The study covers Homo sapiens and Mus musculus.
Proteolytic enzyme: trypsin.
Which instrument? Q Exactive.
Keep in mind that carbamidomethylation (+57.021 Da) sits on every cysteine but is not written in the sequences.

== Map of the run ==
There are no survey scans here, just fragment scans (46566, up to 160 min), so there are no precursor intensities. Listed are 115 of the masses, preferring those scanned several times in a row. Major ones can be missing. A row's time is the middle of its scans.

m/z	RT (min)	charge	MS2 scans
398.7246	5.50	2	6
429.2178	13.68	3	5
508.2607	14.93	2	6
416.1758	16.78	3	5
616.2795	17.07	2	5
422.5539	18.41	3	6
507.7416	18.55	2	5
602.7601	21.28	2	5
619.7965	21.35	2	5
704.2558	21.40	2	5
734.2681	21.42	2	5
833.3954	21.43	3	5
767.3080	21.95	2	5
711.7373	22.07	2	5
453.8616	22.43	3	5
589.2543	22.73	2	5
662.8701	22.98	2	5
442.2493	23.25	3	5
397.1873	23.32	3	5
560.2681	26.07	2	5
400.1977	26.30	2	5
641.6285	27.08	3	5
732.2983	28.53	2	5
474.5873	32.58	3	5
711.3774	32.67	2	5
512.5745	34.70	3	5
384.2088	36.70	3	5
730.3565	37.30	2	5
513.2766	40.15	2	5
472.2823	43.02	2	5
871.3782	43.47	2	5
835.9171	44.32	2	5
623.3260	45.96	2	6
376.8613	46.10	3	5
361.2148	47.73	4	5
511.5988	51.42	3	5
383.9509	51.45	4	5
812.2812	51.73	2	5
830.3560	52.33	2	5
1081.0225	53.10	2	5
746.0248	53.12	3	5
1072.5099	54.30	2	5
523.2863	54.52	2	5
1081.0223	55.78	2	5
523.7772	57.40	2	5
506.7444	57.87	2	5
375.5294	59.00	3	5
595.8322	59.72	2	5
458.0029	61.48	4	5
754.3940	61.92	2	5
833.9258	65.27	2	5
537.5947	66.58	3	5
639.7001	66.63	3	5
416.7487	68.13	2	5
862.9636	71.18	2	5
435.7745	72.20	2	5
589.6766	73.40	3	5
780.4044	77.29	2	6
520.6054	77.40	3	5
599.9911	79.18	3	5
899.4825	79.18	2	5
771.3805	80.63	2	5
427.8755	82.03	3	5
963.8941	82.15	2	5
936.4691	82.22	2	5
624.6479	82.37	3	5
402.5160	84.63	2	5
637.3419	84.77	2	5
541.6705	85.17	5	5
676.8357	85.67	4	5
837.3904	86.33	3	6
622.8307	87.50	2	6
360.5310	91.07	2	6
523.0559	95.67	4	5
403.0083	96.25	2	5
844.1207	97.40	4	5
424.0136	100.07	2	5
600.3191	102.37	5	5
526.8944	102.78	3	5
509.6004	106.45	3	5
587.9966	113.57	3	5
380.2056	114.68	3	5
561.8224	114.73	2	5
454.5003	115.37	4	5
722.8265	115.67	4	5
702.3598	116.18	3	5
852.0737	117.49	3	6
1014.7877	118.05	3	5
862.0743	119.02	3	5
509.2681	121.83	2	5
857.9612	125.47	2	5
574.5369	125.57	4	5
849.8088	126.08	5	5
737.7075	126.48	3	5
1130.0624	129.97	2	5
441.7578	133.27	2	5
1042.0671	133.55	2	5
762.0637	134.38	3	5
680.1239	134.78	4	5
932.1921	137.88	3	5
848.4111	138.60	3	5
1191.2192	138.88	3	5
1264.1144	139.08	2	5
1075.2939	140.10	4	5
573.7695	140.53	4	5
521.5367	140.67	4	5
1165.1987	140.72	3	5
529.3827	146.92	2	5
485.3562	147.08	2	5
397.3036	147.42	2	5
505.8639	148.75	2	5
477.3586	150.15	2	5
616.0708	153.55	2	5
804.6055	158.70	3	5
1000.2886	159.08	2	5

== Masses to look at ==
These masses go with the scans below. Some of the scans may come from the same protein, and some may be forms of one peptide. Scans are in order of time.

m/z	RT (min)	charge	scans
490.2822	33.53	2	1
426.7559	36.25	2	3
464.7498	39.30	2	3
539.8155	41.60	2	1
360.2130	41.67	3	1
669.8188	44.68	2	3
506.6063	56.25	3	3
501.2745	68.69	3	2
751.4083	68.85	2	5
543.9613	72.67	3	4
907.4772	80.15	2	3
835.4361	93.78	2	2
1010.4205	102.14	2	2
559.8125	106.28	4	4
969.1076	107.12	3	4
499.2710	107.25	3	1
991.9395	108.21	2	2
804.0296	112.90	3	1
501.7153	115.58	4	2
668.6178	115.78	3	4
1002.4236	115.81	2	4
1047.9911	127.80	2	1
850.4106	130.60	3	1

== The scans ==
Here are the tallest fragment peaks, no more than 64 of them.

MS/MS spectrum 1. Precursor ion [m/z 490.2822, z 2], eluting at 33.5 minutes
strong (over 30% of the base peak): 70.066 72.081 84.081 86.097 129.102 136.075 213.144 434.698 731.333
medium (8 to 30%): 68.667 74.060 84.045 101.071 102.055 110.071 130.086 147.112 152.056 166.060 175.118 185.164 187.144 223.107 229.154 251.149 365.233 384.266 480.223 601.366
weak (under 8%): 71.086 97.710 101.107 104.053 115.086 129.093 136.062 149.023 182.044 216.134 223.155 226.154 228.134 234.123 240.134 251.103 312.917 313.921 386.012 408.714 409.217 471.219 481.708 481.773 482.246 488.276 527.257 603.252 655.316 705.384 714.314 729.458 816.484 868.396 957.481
Possible sequences: {"YSKLNVQK": "90%"}
Interpreted peaks: 72.081 immonium V, 84.045 immonium Q-NH3, 84.081 immonium K-NH3, 86.097 immonium L/I, 101.071 immonium Q, 101.107 immonium K, 129.102 y1-H2O, 130.086 y1-NH3, 136.075 immonium Y, 147.112 y1, 223.107 a2, 251.103 b2, 365.233 y6²⁺, 408.714 b7-NH3²⁺, 409.217 b7-NH3²⁺ iso1, 481.773 parent-NH3²⁺, 488.276 y4, 601.366 y5, 705.384 b6, 729.458 y6, 816.484 y7

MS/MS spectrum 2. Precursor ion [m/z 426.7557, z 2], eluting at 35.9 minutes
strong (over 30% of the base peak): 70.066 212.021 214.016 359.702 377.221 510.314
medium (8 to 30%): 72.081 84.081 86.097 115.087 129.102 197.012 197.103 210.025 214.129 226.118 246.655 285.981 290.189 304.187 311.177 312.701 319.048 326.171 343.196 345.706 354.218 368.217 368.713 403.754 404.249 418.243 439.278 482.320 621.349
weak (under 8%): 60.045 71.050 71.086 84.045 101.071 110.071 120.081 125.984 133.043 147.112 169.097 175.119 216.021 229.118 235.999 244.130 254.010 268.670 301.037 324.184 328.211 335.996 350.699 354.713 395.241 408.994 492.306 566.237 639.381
Possible sequences: {"GRPKAPQV": "99%"}
Interpreted peaks: 70.066 immonium P, 72.081 immonium V, 84.045 immonium Q-NH3, 84.081 immonium K-NH3, 101.071 immonium Q, 197.103 b2-NH3, 214.129 b2, 229.118 y2-NH3, 246.655 b5-H2O²⁺, 304.187 b6²⁺, 326.171 y3-NH3, 343.196 y3, 359.702 b7-NH3²⁺, 368.217 b7²⁺, 418.243 parent-NH3²⁺, 439.278 b4, 482.320 a5, 492.306 b5-H2O, 510.314 b5, 639.381 y6

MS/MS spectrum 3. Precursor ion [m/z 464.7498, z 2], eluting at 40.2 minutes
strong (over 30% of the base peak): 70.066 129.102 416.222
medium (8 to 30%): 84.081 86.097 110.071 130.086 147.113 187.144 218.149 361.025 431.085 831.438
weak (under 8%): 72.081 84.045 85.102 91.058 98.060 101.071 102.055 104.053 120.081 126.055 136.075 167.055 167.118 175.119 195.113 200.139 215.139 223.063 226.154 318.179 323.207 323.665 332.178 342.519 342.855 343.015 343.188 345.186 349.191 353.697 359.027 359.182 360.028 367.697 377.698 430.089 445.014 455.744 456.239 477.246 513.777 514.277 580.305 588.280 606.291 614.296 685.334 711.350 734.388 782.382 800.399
Possible sequences: {"PPKEQMAK": "99%"}
Interpreted peaks: 70.066 immonium P, 84.045 immonium E-H2O, 84.081 immonium K-NH3, 101.071 immonium Q, 102.055 immonium E, 104.053 immonium M, 129.102 y1-H2O, 130.086 y1-NH3, 147.113 y1, 167.118 a2, 195.113 b2, 200.139 y2-H2O, 218.149 y2, 226.154 internal PK, 323.207 b3, 349.191 y3, 359.182 y6-NH3²⁺, 367.697 y6²⁺, 416.222 y7²⁺, 455.744 parent-H2O²⁺, 456.239 parent-NH3²⁺, 477.246 y4, 580.305 b5, 588.280 y5-H2O, 606.291 y5, 614.296 internal PKEQM, 685.334 internal PKEQMA, 711.350 b6, 734.388 y6, 782.382 b7, 831.438 y7

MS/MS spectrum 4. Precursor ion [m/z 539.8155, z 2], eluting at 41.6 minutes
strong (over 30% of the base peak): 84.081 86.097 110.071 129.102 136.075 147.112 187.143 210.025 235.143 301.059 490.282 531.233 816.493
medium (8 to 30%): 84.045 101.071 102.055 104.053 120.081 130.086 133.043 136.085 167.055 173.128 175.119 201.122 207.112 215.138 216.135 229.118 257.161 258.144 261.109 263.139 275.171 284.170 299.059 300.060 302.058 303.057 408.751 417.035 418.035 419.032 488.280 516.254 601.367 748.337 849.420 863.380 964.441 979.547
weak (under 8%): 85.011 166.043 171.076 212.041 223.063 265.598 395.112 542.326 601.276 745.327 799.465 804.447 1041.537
Relative to scan 1, the neutral mass is about 99.07 Da heavier. Shared peaks include scan 1's y1, y4, y5 and y7.
Possible sequences: {"VYSKLNVQK": "99%"}
Interpreted peaks: 84.045 immonium Q-NH3, 84.081 immonium K-NH3, 86.097 immonium L/I, 101.071 immonium Q, 129.102 y1-H2O, 130.086 y1-NH3, 136.075 immonium Y, 147.112 y1, 235.143 a2, 257.161 y2-H2O, 258.144 y2-NH3, 263.139 b2, 275.171 y2, 408.751 y7²⁺, 488.280 y4, 490.282 y8²⁺, 601.367 y5, 799.465 y7-NH3, 816.493 y7, 979.547 y8

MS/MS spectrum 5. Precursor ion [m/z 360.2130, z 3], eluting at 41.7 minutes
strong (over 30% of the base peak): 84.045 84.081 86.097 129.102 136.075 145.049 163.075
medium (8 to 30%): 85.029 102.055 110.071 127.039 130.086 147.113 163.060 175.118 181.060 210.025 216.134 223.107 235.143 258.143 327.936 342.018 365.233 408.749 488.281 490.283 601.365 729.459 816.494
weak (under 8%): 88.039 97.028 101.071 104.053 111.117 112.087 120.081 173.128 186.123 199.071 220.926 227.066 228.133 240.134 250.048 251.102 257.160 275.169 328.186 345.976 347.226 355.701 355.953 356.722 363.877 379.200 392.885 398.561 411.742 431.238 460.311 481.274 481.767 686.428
Same neutral mass as scan 4, in a different charge state and at about the same time. Recurring here: that scan's y1, y2, y4, y5, y7, y7²⁺ and y8²⁺.
Possible sequences: {"VYSKLNVQK": "99%"}
Interpreted peaks: 84.045 immonium Q-NH3, 84.081 immonium K-NH3, 86.097 immonium L/I, 101.071 immonium Q, 129.102 y1-H2O, 130.086 y1-NH3, 136.075 immonium Y, 147.113 y1, 235.143 a2, 257.160 y2-H2O, 258.143 y2-NH3, 275.169 y2, 356.722 y6-NH3²⁺, 365.233 y6²⁺, 379.200 internal YSK, 408.749 y7²⁺, 481.274 y8-H2O²⁺, 481.767 y8-NH3²⁺, 488.281 y4, 490.283 y8²⁺, 601.365 y5, 729.459 y6, 816.494 y7

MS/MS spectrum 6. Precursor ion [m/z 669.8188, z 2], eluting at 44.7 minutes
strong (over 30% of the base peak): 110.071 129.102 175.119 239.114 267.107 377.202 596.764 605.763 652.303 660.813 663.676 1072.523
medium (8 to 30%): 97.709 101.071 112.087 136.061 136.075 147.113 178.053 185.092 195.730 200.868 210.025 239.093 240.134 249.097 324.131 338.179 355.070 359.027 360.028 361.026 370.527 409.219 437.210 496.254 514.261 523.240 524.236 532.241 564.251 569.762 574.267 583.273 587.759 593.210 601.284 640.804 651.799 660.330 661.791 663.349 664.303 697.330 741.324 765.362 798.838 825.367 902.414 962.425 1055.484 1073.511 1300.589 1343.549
Possible sequences: {"HEGLHNHHTEK": "99%"}
Interpreted peaks: 110.071 immonium H, 129.102 y1-H2O, 147.113 y1, 239.114 a2, 249.097 b2-H2O, 267.107 b2, 324.131 b3, 377.202 y3, 409.219 a4, 437.210 b4, 496.254 y4-H2O, 514.261 y4, 523.240 b9-H2O²⁺, 532.241 b9²⁺, 574.267 b5, 587.759 b10-H2O²⁺, 596.764 b10²⁺, 601.284 y10²⁺, 660.813 parent-H2O²⁺, 765.362 y6, 825.367 b7, 902.414 y7, 962.425 b8, 1055.484 y9-NH3, 1072.523 y9

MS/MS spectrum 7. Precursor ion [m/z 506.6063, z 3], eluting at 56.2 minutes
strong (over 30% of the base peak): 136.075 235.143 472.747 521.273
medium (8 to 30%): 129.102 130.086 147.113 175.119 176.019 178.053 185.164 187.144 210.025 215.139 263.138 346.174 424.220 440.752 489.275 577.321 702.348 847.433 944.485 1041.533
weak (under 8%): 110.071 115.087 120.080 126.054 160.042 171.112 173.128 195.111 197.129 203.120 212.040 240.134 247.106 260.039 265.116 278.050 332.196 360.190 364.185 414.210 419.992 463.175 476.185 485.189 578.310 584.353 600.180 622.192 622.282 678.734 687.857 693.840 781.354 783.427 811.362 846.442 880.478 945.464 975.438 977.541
Possible sequences: {"VYTIPPPKEQM[+15.9949]AK": "99%"}
Interpreted peaks: 129.102 y1-H2O, 130.086 y1-NH3, 136.075 immonium Y, 147.113 y1, 187.144 internal TI-CO, 195.111 internal PP, 197.129 internal TI-H2O, 215.139 internal TI, 235.143 a2, 247.106 internal YT-H2O, 263.138 b2, 265.116 internal YT, 346.174 b3-H2O, 364.185 b3, 424.220 y7²⁺, 472.747 y8²⁺, 489.275 y9-CH4SO²⁺, 521.273 y9²⁺, 577.321 b10²⁺, 622.282 y5, 847.433 y7, 944.485 y8, 977.541 y9-CH4SO, 1041.533 y9

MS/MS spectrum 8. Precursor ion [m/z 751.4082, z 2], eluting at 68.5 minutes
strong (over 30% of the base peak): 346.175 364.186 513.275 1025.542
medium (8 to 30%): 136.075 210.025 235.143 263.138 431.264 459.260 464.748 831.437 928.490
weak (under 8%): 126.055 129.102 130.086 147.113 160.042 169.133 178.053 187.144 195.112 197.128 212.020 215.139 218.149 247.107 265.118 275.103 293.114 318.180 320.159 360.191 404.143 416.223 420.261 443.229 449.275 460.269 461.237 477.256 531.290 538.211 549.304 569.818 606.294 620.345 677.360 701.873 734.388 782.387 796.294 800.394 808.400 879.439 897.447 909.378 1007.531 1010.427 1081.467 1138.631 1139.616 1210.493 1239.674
Relative to scan 7, this peptide measures about 16.00 Da lighter. Recurring here: that scan's b2, b3 and y1. Shifted by that mass, divided by the ion's charge: scan 7's y5 to 606.294, y7 to 831.437, y7²⁺ to 416.223, y8 to 928.490, y8²⁺ to 464.748.
Possible sequences: {"VYTIPPPKEQMAK": "99%"}
Interpreted peaks: 129.102 y1-H2O, 130.086 y1-NH3, 136.075 immonium Y, 147.113 y1, 187.144 internal TI-CO, 195.112 internal PP, 197.128 internal TI-H2O, 215.139 internal TI, 218.149 y2, 235.143 a2, 247.107 internal YT-H2O, 263.138 b2, 265.118 internal YT, 346.175 b3-H2O, 364.186 b3, 416.223 y7²⁺, 420.261 internal PPPK, 459.260 b4-H2O, 464.748 y8²⁺, 513.275 y9²⁺, 549.304 internal PPPKE, 569.818 y10²⁺, 606.294 y5, 620.345 y11²⁺, 677.360 internal PPPKEQ, 701.873 y12²⁺, 734.388 y6, 831.437 y7, 928.490 y8, 1007.531 y9-H2O, 1025.542 y9, 1138.631 y10, 1239.674 y11

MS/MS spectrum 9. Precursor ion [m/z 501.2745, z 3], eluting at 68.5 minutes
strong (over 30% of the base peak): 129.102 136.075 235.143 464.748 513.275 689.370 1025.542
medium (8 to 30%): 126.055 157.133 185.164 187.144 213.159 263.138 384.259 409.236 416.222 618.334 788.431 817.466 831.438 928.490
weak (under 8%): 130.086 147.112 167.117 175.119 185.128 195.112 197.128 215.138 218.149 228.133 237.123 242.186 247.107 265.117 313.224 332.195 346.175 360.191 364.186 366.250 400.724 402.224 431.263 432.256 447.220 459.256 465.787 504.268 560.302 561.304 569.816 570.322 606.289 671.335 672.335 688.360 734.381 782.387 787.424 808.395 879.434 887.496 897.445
Same neutral mass as scan 8, in a different charge state and at about the same time. Shared peaks include that scan's y6, y7, y7²⁺, y8, y8²⁺, y9, y9²⁺ and y10²⁺.
Possible sequences: {"VYTIPPPKEQMAK": "99%"}
Interpreted peaks: 129.102 y1-H2O, 130.086 y1-NH3, 136.075 immonium Y, 147.112 y1, 167.117 internal PP-CO, 187.144 internal TI-CO, 195.112 internal PP, 197.128 internal TI-H2O, 215.138 internal TI, 218.149 y2, 235.143 a2, 237.123 internal YT-CO, 247.107 internal YT-H2O, 263.138 b2, 265.117 internal YT, 346.175 b3-H2O, 364.186 b3, 416.222 y7²⁺, 459.256 b4-H2O, 464.748 y8²⁺, 504.268 y9-H2O²⁺, 513.275 y9²⁺, 561.304 y10-NH3²⁺, 569.816 y10²⁺, 570.322 y10²⁺ iso1, 606.289 y5, 734.381 y6, 831.438 y7, 928.490 y8, 1025.542 y9

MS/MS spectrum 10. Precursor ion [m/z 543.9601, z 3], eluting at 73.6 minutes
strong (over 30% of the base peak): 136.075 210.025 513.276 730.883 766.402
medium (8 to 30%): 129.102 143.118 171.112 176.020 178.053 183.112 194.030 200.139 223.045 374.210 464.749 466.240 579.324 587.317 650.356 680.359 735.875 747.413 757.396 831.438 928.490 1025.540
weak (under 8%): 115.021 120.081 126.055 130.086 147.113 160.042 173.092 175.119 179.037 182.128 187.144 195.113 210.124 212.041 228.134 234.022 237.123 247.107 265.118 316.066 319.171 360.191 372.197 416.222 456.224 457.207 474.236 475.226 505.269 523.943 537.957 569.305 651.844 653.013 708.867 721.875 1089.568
Compared with scan 8, the neutral mass is about 128.06 Da heavier. Recurring here: scan 8's y1, y7, y7²⁺, y8, y8²⁺, y9 and y9²⁺.
Possible sequences: {"QVYTIPPPKEQMAK": "90%"}
Interpreted peaks: 129.102 y1-H2O, 130.086 y1-NH3, 136.075 immonium Y, 147.113 y1, 200.139 a2, 210.124 b2-H2O, 228.134 b2, 416.222 y7²⁺, 464.749 y8²⁺, 474.236 b4-H2O, 513.276 y9²⁺, 537.957 parent-H2O³⁺, 587.317 b5-H2O, 831.438 y7, 928.490 y8, 1025.540 y9

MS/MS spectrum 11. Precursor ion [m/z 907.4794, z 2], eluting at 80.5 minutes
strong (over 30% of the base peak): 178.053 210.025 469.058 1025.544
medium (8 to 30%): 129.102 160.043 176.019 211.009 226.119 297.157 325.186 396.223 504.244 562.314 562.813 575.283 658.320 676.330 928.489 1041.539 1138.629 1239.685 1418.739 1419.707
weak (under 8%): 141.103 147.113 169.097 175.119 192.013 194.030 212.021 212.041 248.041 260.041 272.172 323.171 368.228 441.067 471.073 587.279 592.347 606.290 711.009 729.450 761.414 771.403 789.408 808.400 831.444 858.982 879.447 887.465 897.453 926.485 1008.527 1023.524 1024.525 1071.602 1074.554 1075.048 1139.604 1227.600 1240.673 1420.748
Possible sequences: not identified

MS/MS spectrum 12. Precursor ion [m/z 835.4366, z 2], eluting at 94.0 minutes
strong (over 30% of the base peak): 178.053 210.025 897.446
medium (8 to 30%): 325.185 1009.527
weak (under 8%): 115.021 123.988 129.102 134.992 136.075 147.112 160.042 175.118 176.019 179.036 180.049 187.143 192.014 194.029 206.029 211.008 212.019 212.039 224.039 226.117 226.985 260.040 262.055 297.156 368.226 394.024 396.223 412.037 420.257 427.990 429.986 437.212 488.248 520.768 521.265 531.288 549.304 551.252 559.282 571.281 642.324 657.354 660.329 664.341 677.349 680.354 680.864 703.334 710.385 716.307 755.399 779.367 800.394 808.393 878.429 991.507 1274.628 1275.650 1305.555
Possible sequences: {"APQVYTIPPPKEQMA": "99%"}
Interpreted peaks: 136.075 immonium Y, 297.156 b3, 325.185 internal PQV, 368.226 a4, 396.223 b4, 420.257 internal PPPK, 488.248 internal PQVY, 531.288 a5, 549.304 internal PPPKE, 559.282 b5, 642.324 b6-H2O, 660.329 b6, 703.334 y6, 755.399 b7-H2O, 800.394 y7, 897.446 y8, 1274.628 y11

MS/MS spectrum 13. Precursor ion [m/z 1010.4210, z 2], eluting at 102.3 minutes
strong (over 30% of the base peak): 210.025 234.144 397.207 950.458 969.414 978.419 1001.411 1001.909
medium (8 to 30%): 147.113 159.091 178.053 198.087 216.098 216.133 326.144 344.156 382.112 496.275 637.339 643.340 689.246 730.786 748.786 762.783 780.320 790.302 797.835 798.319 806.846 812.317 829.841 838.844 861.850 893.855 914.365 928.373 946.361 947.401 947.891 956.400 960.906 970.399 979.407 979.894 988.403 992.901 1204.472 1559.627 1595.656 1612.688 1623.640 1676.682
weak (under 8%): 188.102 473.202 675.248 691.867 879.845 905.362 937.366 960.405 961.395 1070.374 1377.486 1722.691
Possible sequences: {"NTQPIM[+15.9949]DTDGSYFVYSK + a calcium ion in place of two protons (+37.947 Da) (site open)": "90%"}
Interpreted peaks: 147.113 y1, 188.102 a2, 198.087 b2-H2O, 216.098 b2, 216.133 y2-H2O, 234.144 y2, 326.144 b3-H2O, 344.156 b3, 397.207 y3, 496.275 y4, 643.340 y5, 790.302 b7-CH4SO, 806.846 y14-CH4SO²⁺, 829.841 y14-H2O²⁺, 838.844 y14²⁺, 950.458 y8, 978.419 parent-CH4SO²⁺, 1001.411 parent-H2O²⁺, 1001.909 parent-NH3²⁺, 1070.374 b9, 1377.486 b12, 1559.627 b14-CH4SO, 1612.688 y14-CH4SO, 1623.640 b14, 1676.682 y14, 1722.691 b15-CH4SO

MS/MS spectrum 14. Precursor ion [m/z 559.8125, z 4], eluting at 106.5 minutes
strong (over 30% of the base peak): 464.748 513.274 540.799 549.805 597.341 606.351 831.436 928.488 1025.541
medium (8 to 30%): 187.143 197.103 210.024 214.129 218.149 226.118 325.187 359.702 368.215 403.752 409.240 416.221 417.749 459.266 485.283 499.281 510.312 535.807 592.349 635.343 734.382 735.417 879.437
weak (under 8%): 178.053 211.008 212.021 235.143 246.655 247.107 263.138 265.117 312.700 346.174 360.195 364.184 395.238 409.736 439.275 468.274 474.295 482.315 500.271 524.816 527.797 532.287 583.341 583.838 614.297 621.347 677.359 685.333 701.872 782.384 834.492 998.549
Compared with scan 10, the neutral mass is about 606.36 Da heavier. The peaks in common include scan 10's y7, y7²⁺, y8, y8²⁺, y9 and y9²⁺. Shifted by that mass: scan 10's b2 to 834.492 (b8 here).
Possible sequences: {"GRPKAPQVYTIPPPKEQMAK": "99%"}
Interpreted peaks: 197.103 b2-NH3, 214.129 b2, 218.149 y2, 226.118 internal PQ, 235.143 internal VY-CO, 246.655 b5-H2O²⁺, 247.107 internal YT-H2O, 263.138 internal VY, 265.117 internal YT, 325.187 internal PQV, 346.174 internal VYT-H2O, 359.702 b7-NH3²⁺, 364.184 internal VYT, 368.215 b7²⁺, 409.240 b8-NH3²⁺, 416.221 y7²⁺, 417.749 b8²⁺, 439.275 b4, 464.748 y8²⁺, 482.315 a5, 499.281 b9²⁺, 510.312 b5, 513.274 y9²⁺, 540.799 b10-H2O²⁺, 549.805 b10²⁺, 597.341 b11-H2O²⁺, 606.351 b11²⁺, 614.297 internal PKEQM, 677.359 internal PPPKEQ, 685.333 internal PKEQMA, 701.872 y12²⁺, 734.382 y6, 735.417 b7, 831.436 y7, 834.492 b8, 928.488 y8, 1025.541 y9

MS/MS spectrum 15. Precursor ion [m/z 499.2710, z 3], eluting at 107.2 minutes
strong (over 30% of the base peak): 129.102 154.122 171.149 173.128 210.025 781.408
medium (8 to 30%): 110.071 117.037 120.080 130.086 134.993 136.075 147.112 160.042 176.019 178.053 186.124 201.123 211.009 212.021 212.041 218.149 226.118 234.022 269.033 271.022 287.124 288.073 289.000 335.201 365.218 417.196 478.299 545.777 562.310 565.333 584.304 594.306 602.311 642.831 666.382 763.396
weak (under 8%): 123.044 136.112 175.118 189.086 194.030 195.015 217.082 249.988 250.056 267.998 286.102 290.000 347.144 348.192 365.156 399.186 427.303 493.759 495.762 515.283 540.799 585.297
Possible sequences: {"GKSLESLDTSLFAK": "99%"}
Interpreted peaks: 120.080 immonium F, 129.102 y1-H2O, 130.086 y1-NH3, 147.112 y1, 186.124 b2, 201.123 y2-NH3, 218.149 y2, 348.192 y3-NH3, 365.218 y3, 417.196 internal SLES, 478.299 y4, 515.283 b5, 565.333 y5, 584.304 b6-H2O, 602.311 b6, 666.382 y6, 763.396 y7-H2O, 781.408 y7

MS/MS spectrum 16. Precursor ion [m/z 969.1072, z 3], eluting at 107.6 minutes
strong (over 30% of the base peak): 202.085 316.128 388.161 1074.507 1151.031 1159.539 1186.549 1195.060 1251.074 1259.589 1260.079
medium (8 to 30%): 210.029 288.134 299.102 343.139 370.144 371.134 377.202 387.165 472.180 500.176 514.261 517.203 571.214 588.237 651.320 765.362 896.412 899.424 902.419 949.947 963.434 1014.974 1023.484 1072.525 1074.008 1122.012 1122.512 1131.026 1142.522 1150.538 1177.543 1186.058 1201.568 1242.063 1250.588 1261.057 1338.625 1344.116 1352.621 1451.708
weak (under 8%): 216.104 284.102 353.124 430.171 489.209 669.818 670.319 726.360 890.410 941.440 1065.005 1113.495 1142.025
Compared with scan 6, the neutral mass is about 1566.68 Da heavier. The peaks in common include scan 6's y3, y4, y6, y7 and y9.
Possible sequences: {"SNWEAGNTFTCSVLHEGLHNHHTEK": "99%"}
Interpreted peaks: 288.134 internal WE-CO, 316.128 internal WE, 371.134 b3-NH3, 377.202 y3, 387.165 internal WEA, 388.161 b3, 430.171 internal NWE, 489.209 a4, 500.176 b4-NH3, 514.261 y4, 517.203 b4, 571.214 b5-NH3, 588.237 b5, 651.320 y5, 669.818 y11²⁺, 670.319 y11²⁺ iso1, 726.360 y12²⁺, 765.362 y6, 890.410 y15-H2O²⁺, 899.424 y15²⁺, 902.419 y7, 941.440 y16-NH3²⁺, 949.947 y16²⁺, 963.434 parent-NH3³⁺, 1014.974 y17-NH3²⁺, 1023.484 y17²⁺, 1065.005 y18-H2O²⁺, 1072.525 y9, 1074.008 y18²⁺, 1074.507 y18²⁺ iso1, 1122.012 y19-H2O²⁺, 1122.512 y19-NH3²⁺, 1131.026 y19²⁺, 1150.538 y20-H2O²⁺, 1151.031 y20-NH3²⁺, 1159.539 y20²⁺, 1186.058 y21-H2O²⁺, 1186.549 y21-NH3²⁺, 1195.060 y21²⁺, 1201.568 y10, 1251.074 y22-NH3²⁺, 1259.589 y22²⁺, 1260.079 y22²⁺ iso1, 1338.625 y11, 1344.116 y23-NH3²⁺, 1352.621 y23²⁺, 1451.708 y12

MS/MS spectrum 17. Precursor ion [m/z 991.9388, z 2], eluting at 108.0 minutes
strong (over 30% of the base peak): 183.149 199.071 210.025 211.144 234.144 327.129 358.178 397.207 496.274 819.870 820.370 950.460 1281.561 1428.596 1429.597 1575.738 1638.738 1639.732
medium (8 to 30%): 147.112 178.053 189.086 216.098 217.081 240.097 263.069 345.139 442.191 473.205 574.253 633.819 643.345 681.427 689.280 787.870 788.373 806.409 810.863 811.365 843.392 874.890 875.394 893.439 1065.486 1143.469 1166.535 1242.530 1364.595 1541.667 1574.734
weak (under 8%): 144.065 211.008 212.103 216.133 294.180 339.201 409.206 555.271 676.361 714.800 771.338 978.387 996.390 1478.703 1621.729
Compared with scan 13, the neutral mass is about 36.96 Da lighter. The peaks in common include that scan's y1, y2, y3, y4, y5 and y8.
Possible sequences: {"N[+0.9840]TQPIM[+15.9949]DTDGSYFVYSK": "95%"}
Interpreted peaks: 147.112 y1, 183.149 internal PI-CO, 189.086 a2, 199.071 b2-H2O, 211.144 internal PI, 216.133 y2-H2O, 217.081 b2, 234.144 y2, 263.069 internal M[+15.9949]D, 327.129 b3-H2O, 339.201 internal QPI, 345.139 b3, 358.178 internal PIM[+15.9949], 397.207 y3, 442.191 b4, 473.205 internal PIM[+15.9949]D, 496.274 y4, 555.271 b5, 574.253 internal PIM[+15.9949]DT, 643.345 y5, 689.280 internal PIM[+15.9949]DTD, 714.800 y12²⁺, 771.338 y13²⁺, 787.870 y14-CH4SO²⁺, 788.373 y14-CH4SO²⁺ iso1, 806.409 y6, 810.863 y14-H2O²⁺, 811.365 y14-H2O²⁺ iso1, 819.870 y14²⁺, 820.370 y14²⁺ iso1, 874.890 y15-H2O²⁺, 875.394 y15-H2O²⁺ iso1, 893.439 y7, 950.460 y8, 1065.486 y9, 1166.535 y10, 1281.561 y11, 1364.595 y12-CH4SO, 1428.596 y12, 1429.597 y12 iso1, 1541.667 y13, 1574.734 y14-CH4SO, 1575.738 y14-CH4SO iso1, 1638.738 y14, 1639.732 y14 iso1

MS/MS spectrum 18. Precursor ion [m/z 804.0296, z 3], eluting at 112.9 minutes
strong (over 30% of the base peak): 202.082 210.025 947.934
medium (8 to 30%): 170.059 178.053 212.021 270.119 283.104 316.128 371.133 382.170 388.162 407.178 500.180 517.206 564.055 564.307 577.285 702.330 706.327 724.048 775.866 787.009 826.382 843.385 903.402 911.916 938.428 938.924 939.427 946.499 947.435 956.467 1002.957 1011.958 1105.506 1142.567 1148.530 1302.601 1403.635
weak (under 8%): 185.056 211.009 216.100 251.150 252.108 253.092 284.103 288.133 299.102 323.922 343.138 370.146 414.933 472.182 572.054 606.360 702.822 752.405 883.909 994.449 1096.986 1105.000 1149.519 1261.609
Against scan 16, the neutral mass is about 495.23 Da lighter. Shared peaks include scan 16's b3 and b4. Shifted by that mass: that scan's y7 to 407.178 (y3 here), y9 to 577.285 (y5 here), y10 to 706.327 (y6 here), y11 to 843.385 (y7 here), y12 to 956.467 (y8 here).
Possible sequences: {"SNWEAGNTFTCSVLHEGLHNH": "99%"}
Interpreted peaks: 185.056 b2-NH3, 202.082 b2, 251.150 internal LH, 252.108 y2-H2O, 253.092 y2-NH3, 270.119 y2, 288.133 internal WE-CO, 316.128 internal WE, 370.146 b3-H2O, 371.133 b3-NH3, 388.162 b3, 407.178 y3, 500.180 b4-NH3, 517.206 b4, 577.285 y5, 702.330 y12²⁺, 706.327 y6, 775.866 y13²⁺, 826.382 y14²⁺, 843.385 y7, 903.402 y16-NH3²⁺, 911.916 y16²⁺, 938.428 y17-H2O²⁺, 938.924 y17-NH3²⁺, 939.427 y17-NH3²⁺ iso1, 947.435 y17²⁺, 947.934 y17²⁺ iso1, 956.467 y8, 1002.957 y18-H2O²⁺, 1011.958 y18²⁺, 1105.000 y19²⁺, 1105.506 y19²⁺ iso1, 1142.567 y10, 1302.601 y11, 1403.635 y12

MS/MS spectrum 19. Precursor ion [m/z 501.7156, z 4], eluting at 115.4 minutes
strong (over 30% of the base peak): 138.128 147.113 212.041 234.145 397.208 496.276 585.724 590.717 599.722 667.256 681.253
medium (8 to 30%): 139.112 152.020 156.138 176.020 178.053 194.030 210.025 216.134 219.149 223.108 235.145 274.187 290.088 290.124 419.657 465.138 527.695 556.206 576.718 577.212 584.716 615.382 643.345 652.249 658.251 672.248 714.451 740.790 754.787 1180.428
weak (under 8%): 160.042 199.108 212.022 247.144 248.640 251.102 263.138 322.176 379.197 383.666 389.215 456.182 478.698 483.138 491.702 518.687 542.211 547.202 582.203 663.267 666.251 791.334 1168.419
Possible sequences: {"NTQPIMDTDGSYFVYSK with a calcium ion in place of two protons (+37.947 Da) (unlocalised)": "40%"}
Interpreted peaks: 147.113 y1, 199.108 y3²⁺, 216.134 y2-H2O, 234.145 y2, 248.640 y4²⁺, 322.176 y5²⁺, 379.197 y3-H2O, 397.208 y3, 496.276 y4, 643.345 y5, 1180.428 b11-H2O

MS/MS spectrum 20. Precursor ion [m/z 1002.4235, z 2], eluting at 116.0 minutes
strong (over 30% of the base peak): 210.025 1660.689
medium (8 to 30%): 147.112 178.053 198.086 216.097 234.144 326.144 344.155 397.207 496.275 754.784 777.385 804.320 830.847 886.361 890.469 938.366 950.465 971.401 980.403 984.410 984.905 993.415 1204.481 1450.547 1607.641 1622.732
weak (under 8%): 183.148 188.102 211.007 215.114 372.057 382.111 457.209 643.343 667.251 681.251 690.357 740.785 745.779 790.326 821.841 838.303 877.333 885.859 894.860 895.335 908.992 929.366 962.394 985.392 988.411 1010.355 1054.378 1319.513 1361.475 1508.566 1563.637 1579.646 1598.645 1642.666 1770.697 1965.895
Relative to scan 13, the neutral mass is about 16.00 Da lighter. Shared peaks include that scan's b2, b3, y1, y2, y3, y4, y5 and y8. Shifted by that mass, divided by the ion's charge: that scan's b9 to 1054.378, b14 to 1607.641, y14 to 1660.689, y14²⁺ to 830.847.
Possible sequences: {"NTQPIMDTDGSYFVYSK with a calcium ion in place of two protons (+37.947 Da); the site is not settled": "90%"}
Interpreted peaks: 147.112 y1, 188.102 a2, 198.086 b2-H2O, 216.097 b2, 234.144 y2, 326.144 b3-H2O, 344.155 b3, 397.207 y3, 496.275 y4, 643.343 y5, 821.841 y14-H2O²⁺, 830.847 y14²⁺, 838.303 b7, 885.859 y15-H2O²⁺, 886.361 y15-NH3²⁺, 950.465 y8, 993.415 parent-H2O²⁺, 1054.378 b9, 1319.513 y11, 1450.547 y12, 1508.566 b13, 1563.637 y13, 1579.646 a14, 1607.641 b14, 1642.666 y14-H2O, 1660.689 y14, 1770.697 b15

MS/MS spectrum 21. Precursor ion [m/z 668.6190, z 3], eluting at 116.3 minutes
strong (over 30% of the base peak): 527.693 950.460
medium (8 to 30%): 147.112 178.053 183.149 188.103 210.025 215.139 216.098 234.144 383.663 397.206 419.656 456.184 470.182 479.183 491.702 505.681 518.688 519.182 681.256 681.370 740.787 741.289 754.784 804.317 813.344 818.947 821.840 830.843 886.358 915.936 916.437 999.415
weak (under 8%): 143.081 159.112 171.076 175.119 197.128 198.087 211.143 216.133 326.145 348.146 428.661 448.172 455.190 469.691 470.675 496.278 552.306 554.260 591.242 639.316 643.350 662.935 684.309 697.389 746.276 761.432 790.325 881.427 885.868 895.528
The same neutral mass as scan 20, at another charge and at about the same time. A modification may sit on another residue here, which would move the fragments between the two sites. Recurring here: that scan's b2, y1, y2, y3, y4, y5, y8 and y14²⁺.
Possible sequences: {"NTQPIMDTDGSYFVYSK and a potassium ion in place of a proton (+37.956 Da), position not fixed by the fragments": "90%"}
Interpreted peaks: 147.112 y1, 188.103 a2, 198.087 b2-H2O, 216.098 b2, 216.133 y2-H2O, 234.144 y2, 326.145 b3-H2O, 397.206 y3, 455.190 internal GSYF, 496.278 y4, 643.350 y5, 662.935 parent-NH3³⁺, 821.840 y14-H2O²⁺, 830.843 y14²⁺, 885.868 y15-H2O²⁺, 886.358 y15-NH3²⁺, 950.460 y8

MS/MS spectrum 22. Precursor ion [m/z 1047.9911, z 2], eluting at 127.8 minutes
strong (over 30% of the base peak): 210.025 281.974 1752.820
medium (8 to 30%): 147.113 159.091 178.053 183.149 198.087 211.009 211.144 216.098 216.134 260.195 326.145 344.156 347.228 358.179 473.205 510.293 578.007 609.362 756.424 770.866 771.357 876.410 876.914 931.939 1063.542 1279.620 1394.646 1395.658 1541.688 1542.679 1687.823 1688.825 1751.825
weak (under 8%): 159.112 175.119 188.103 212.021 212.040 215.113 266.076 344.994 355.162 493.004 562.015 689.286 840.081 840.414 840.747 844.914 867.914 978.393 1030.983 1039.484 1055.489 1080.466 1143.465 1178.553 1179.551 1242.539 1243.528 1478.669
Against scan 13, this peptide measures about 75.14 Da heavier. Recurring here: that scan's b2 and b3. Moved by the same mass, divided by the ion's charge: that scan's y14 to 1751.825 (y15 here), y14²⁺ to 876.410 (y15²⁺ here).
Possible sequences: {"NTQPIM[+15.9949]DTDGSYFVYSKL": "99%"}
Interpreted peaks: 188.103 a2, 198.087 b2-H2O, 216.098 b2, 260.195 y2, 326.145 b3-H2O, 344.156 b3, 347.228 y3, 358.179 internal PIM[+15.9949], 473.205 internal PIM[+15.9949]D, 510.293 y4, 609.362 y5, 689.286 internal PIM[+15.9949]DTD, 756.424 y6, 771.357 y13²⁺, 867.914 y15-NH3²⁺, 876.410 y15²⁺, 876.914 y15²⁺ iso1, 931.939 y16-NH3²⁺, 1039.484 parent-NH3²⁺, 1063.542 y9, 1178.553 y10, 1179.551 y10 iso1, 1279.620 y11, 1394.646 y12, 1395.658 y12 iso1, 1541.688 y13, 1542.679 y13 iso1, 1687.823 y15-CH4SO, 1688.825 y15-CH4SO iso1, 1751.825 y15, 1752.820 y15 iso1

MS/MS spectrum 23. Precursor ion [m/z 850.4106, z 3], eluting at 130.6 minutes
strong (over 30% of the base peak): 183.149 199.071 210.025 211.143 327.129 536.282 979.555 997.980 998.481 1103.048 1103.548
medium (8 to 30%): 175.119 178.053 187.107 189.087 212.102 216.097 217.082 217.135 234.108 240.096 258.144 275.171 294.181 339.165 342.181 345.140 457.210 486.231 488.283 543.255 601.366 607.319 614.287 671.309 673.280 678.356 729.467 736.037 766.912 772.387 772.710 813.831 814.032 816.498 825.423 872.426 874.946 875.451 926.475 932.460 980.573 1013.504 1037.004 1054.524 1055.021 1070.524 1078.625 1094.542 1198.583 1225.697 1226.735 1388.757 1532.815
Compared with scan 17, the neutral mass is about 566.35 Da heavier. Recurring here: scan 17's b2 and b3. Moved by the same mass, divided by the ion's charge: scan 17's y12²⁺ to 997.980 (y17²⁺ here), y13²⁺ to 1054.524 (y18²⁺ here), y14²⁺ to 1103.048 (y19²⁺ here).
Possible sequences: {"N[+0.9840]TQPIMDTDGSYFVYSKLNVQK": "90%", "NTQ[+0.9840]PIMDTDGSYFVYSKLNVQK": "5%"}
Too few site-determining ions to place the modification firmly.
Interpreted peaks under the best match: 183.149 internal PI-CO, 189.087 a2, 199.071 b2-H2O, 211.143 internal PI, 217.082 b2, 258.144 y2-NH3, 275.171 y2, 327.129 b3-H2O, 345.140 b3, 457.210 internal PIMD, 488.283 y4, 601.366 y5, 729.467 y6, 766.912 y13²⁺, 816.498 y7, 874.946 y15²⁺, 875.451 y15²⁺ iso1, 932.460 y16²⁺, 979.555 y8, 997.980 y17²⁺, 998.481 y17²⁺ iso1, 1054.524 y18²⁺, 1055.021 y18²⁺ iso1, 1078.625 y9, 1094.542 y19-NH3²⁺, 1103.048 y19²⁺, 1103.548 y19²⁺ iso1, 1225.697 y10, 1388.757 y11, 1532.815 y13

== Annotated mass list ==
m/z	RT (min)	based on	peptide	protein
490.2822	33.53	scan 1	YSKLNVQK	Ighg1
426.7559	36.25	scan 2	GRPKAPQV	Ighg1
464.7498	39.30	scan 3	PPKEQMAK	Ighg1
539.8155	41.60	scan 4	VYSKLNVQK	Ighg1
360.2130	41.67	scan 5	VYSKLNVQK	Ighg1
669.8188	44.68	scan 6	HEGLHNHHTEK	Ighg1
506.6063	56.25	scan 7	VYTIPPPKEQM[+15.9949]AK	Ighg1
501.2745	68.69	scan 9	VYTIPPPKEQMAK	Ighg1
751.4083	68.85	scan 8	VYTIPPPKEQMAK	Ighg1
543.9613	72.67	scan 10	QVYTIPPPKEQMAK	Ighg1
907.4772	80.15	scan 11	unknown	-
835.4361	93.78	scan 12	APQVYTIPPPKEQMA	Ighg1
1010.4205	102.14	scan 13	NTQPIM[+15.9949]DTDGSYFVYSK + a calcium ion in place of two protons (+37.947 Da) (site open)	Ighg1 (or a close relative)
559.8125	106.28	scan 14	GRPKAPQVYTIPPPKEQMAK	Ighg1
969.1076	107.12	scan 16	SNWEAGNTFTCSVLHEGLHNHHTEK	Ighg1
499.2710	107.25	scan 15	GKSLESLDTSLFAK	SF3A3
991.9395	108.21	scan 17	N[+0.9840]TQPIM[+15.9949]DTDGSYFVYSK	Ighg1 (or a close relative)
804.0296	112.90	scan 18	SNWEAGNTFTCSVLHEGLHNH	Ighg1
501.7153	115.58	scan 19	NTQPIMDTDGSYFVYSK and a calcium ion in place of two protons (+37.947 Da), position not fixed by the fragments (only a guess)	Ighg1 (or a close relative), if the peptide is right
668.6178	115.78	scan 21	NTQPIMDTDGSYFVYSK + a potassium ion in place of a proton (+37.956 Da) (site open)	Ighg1 (or a close relative)
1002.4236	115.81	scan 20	NTQPIMDTDGSYFVYSK, carrying a calcium ion in place of two protons (+37.947 Da) at an undetermined site	Ighg1 (or a close relative)
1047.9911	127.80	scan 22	NTQPIM[+15.9949]DTDGSYFVYSKL	Ighg1 (or a close relative)
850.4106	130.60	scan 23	N[+0.9840]TQPIMDTDGSYFVYSKLNVQK (site uncertain)	Ighg1 (or a close relative)

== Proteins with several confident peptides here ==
- Scans 1, 2, 3, 4, 5, 6, 7, 8, 9, 10, 12, 13, 14, 16, 17, 18, 20, 21, 22 and 23: 14 peptides of Ig gamma-1 chain C region secreted form (Ighg1, P01868, Mus musculus). These scans cover residues 218-237 and 270-316 of its 324 residues. 3 of the peptides could also come from a close relative. Scan 19 may belong here too.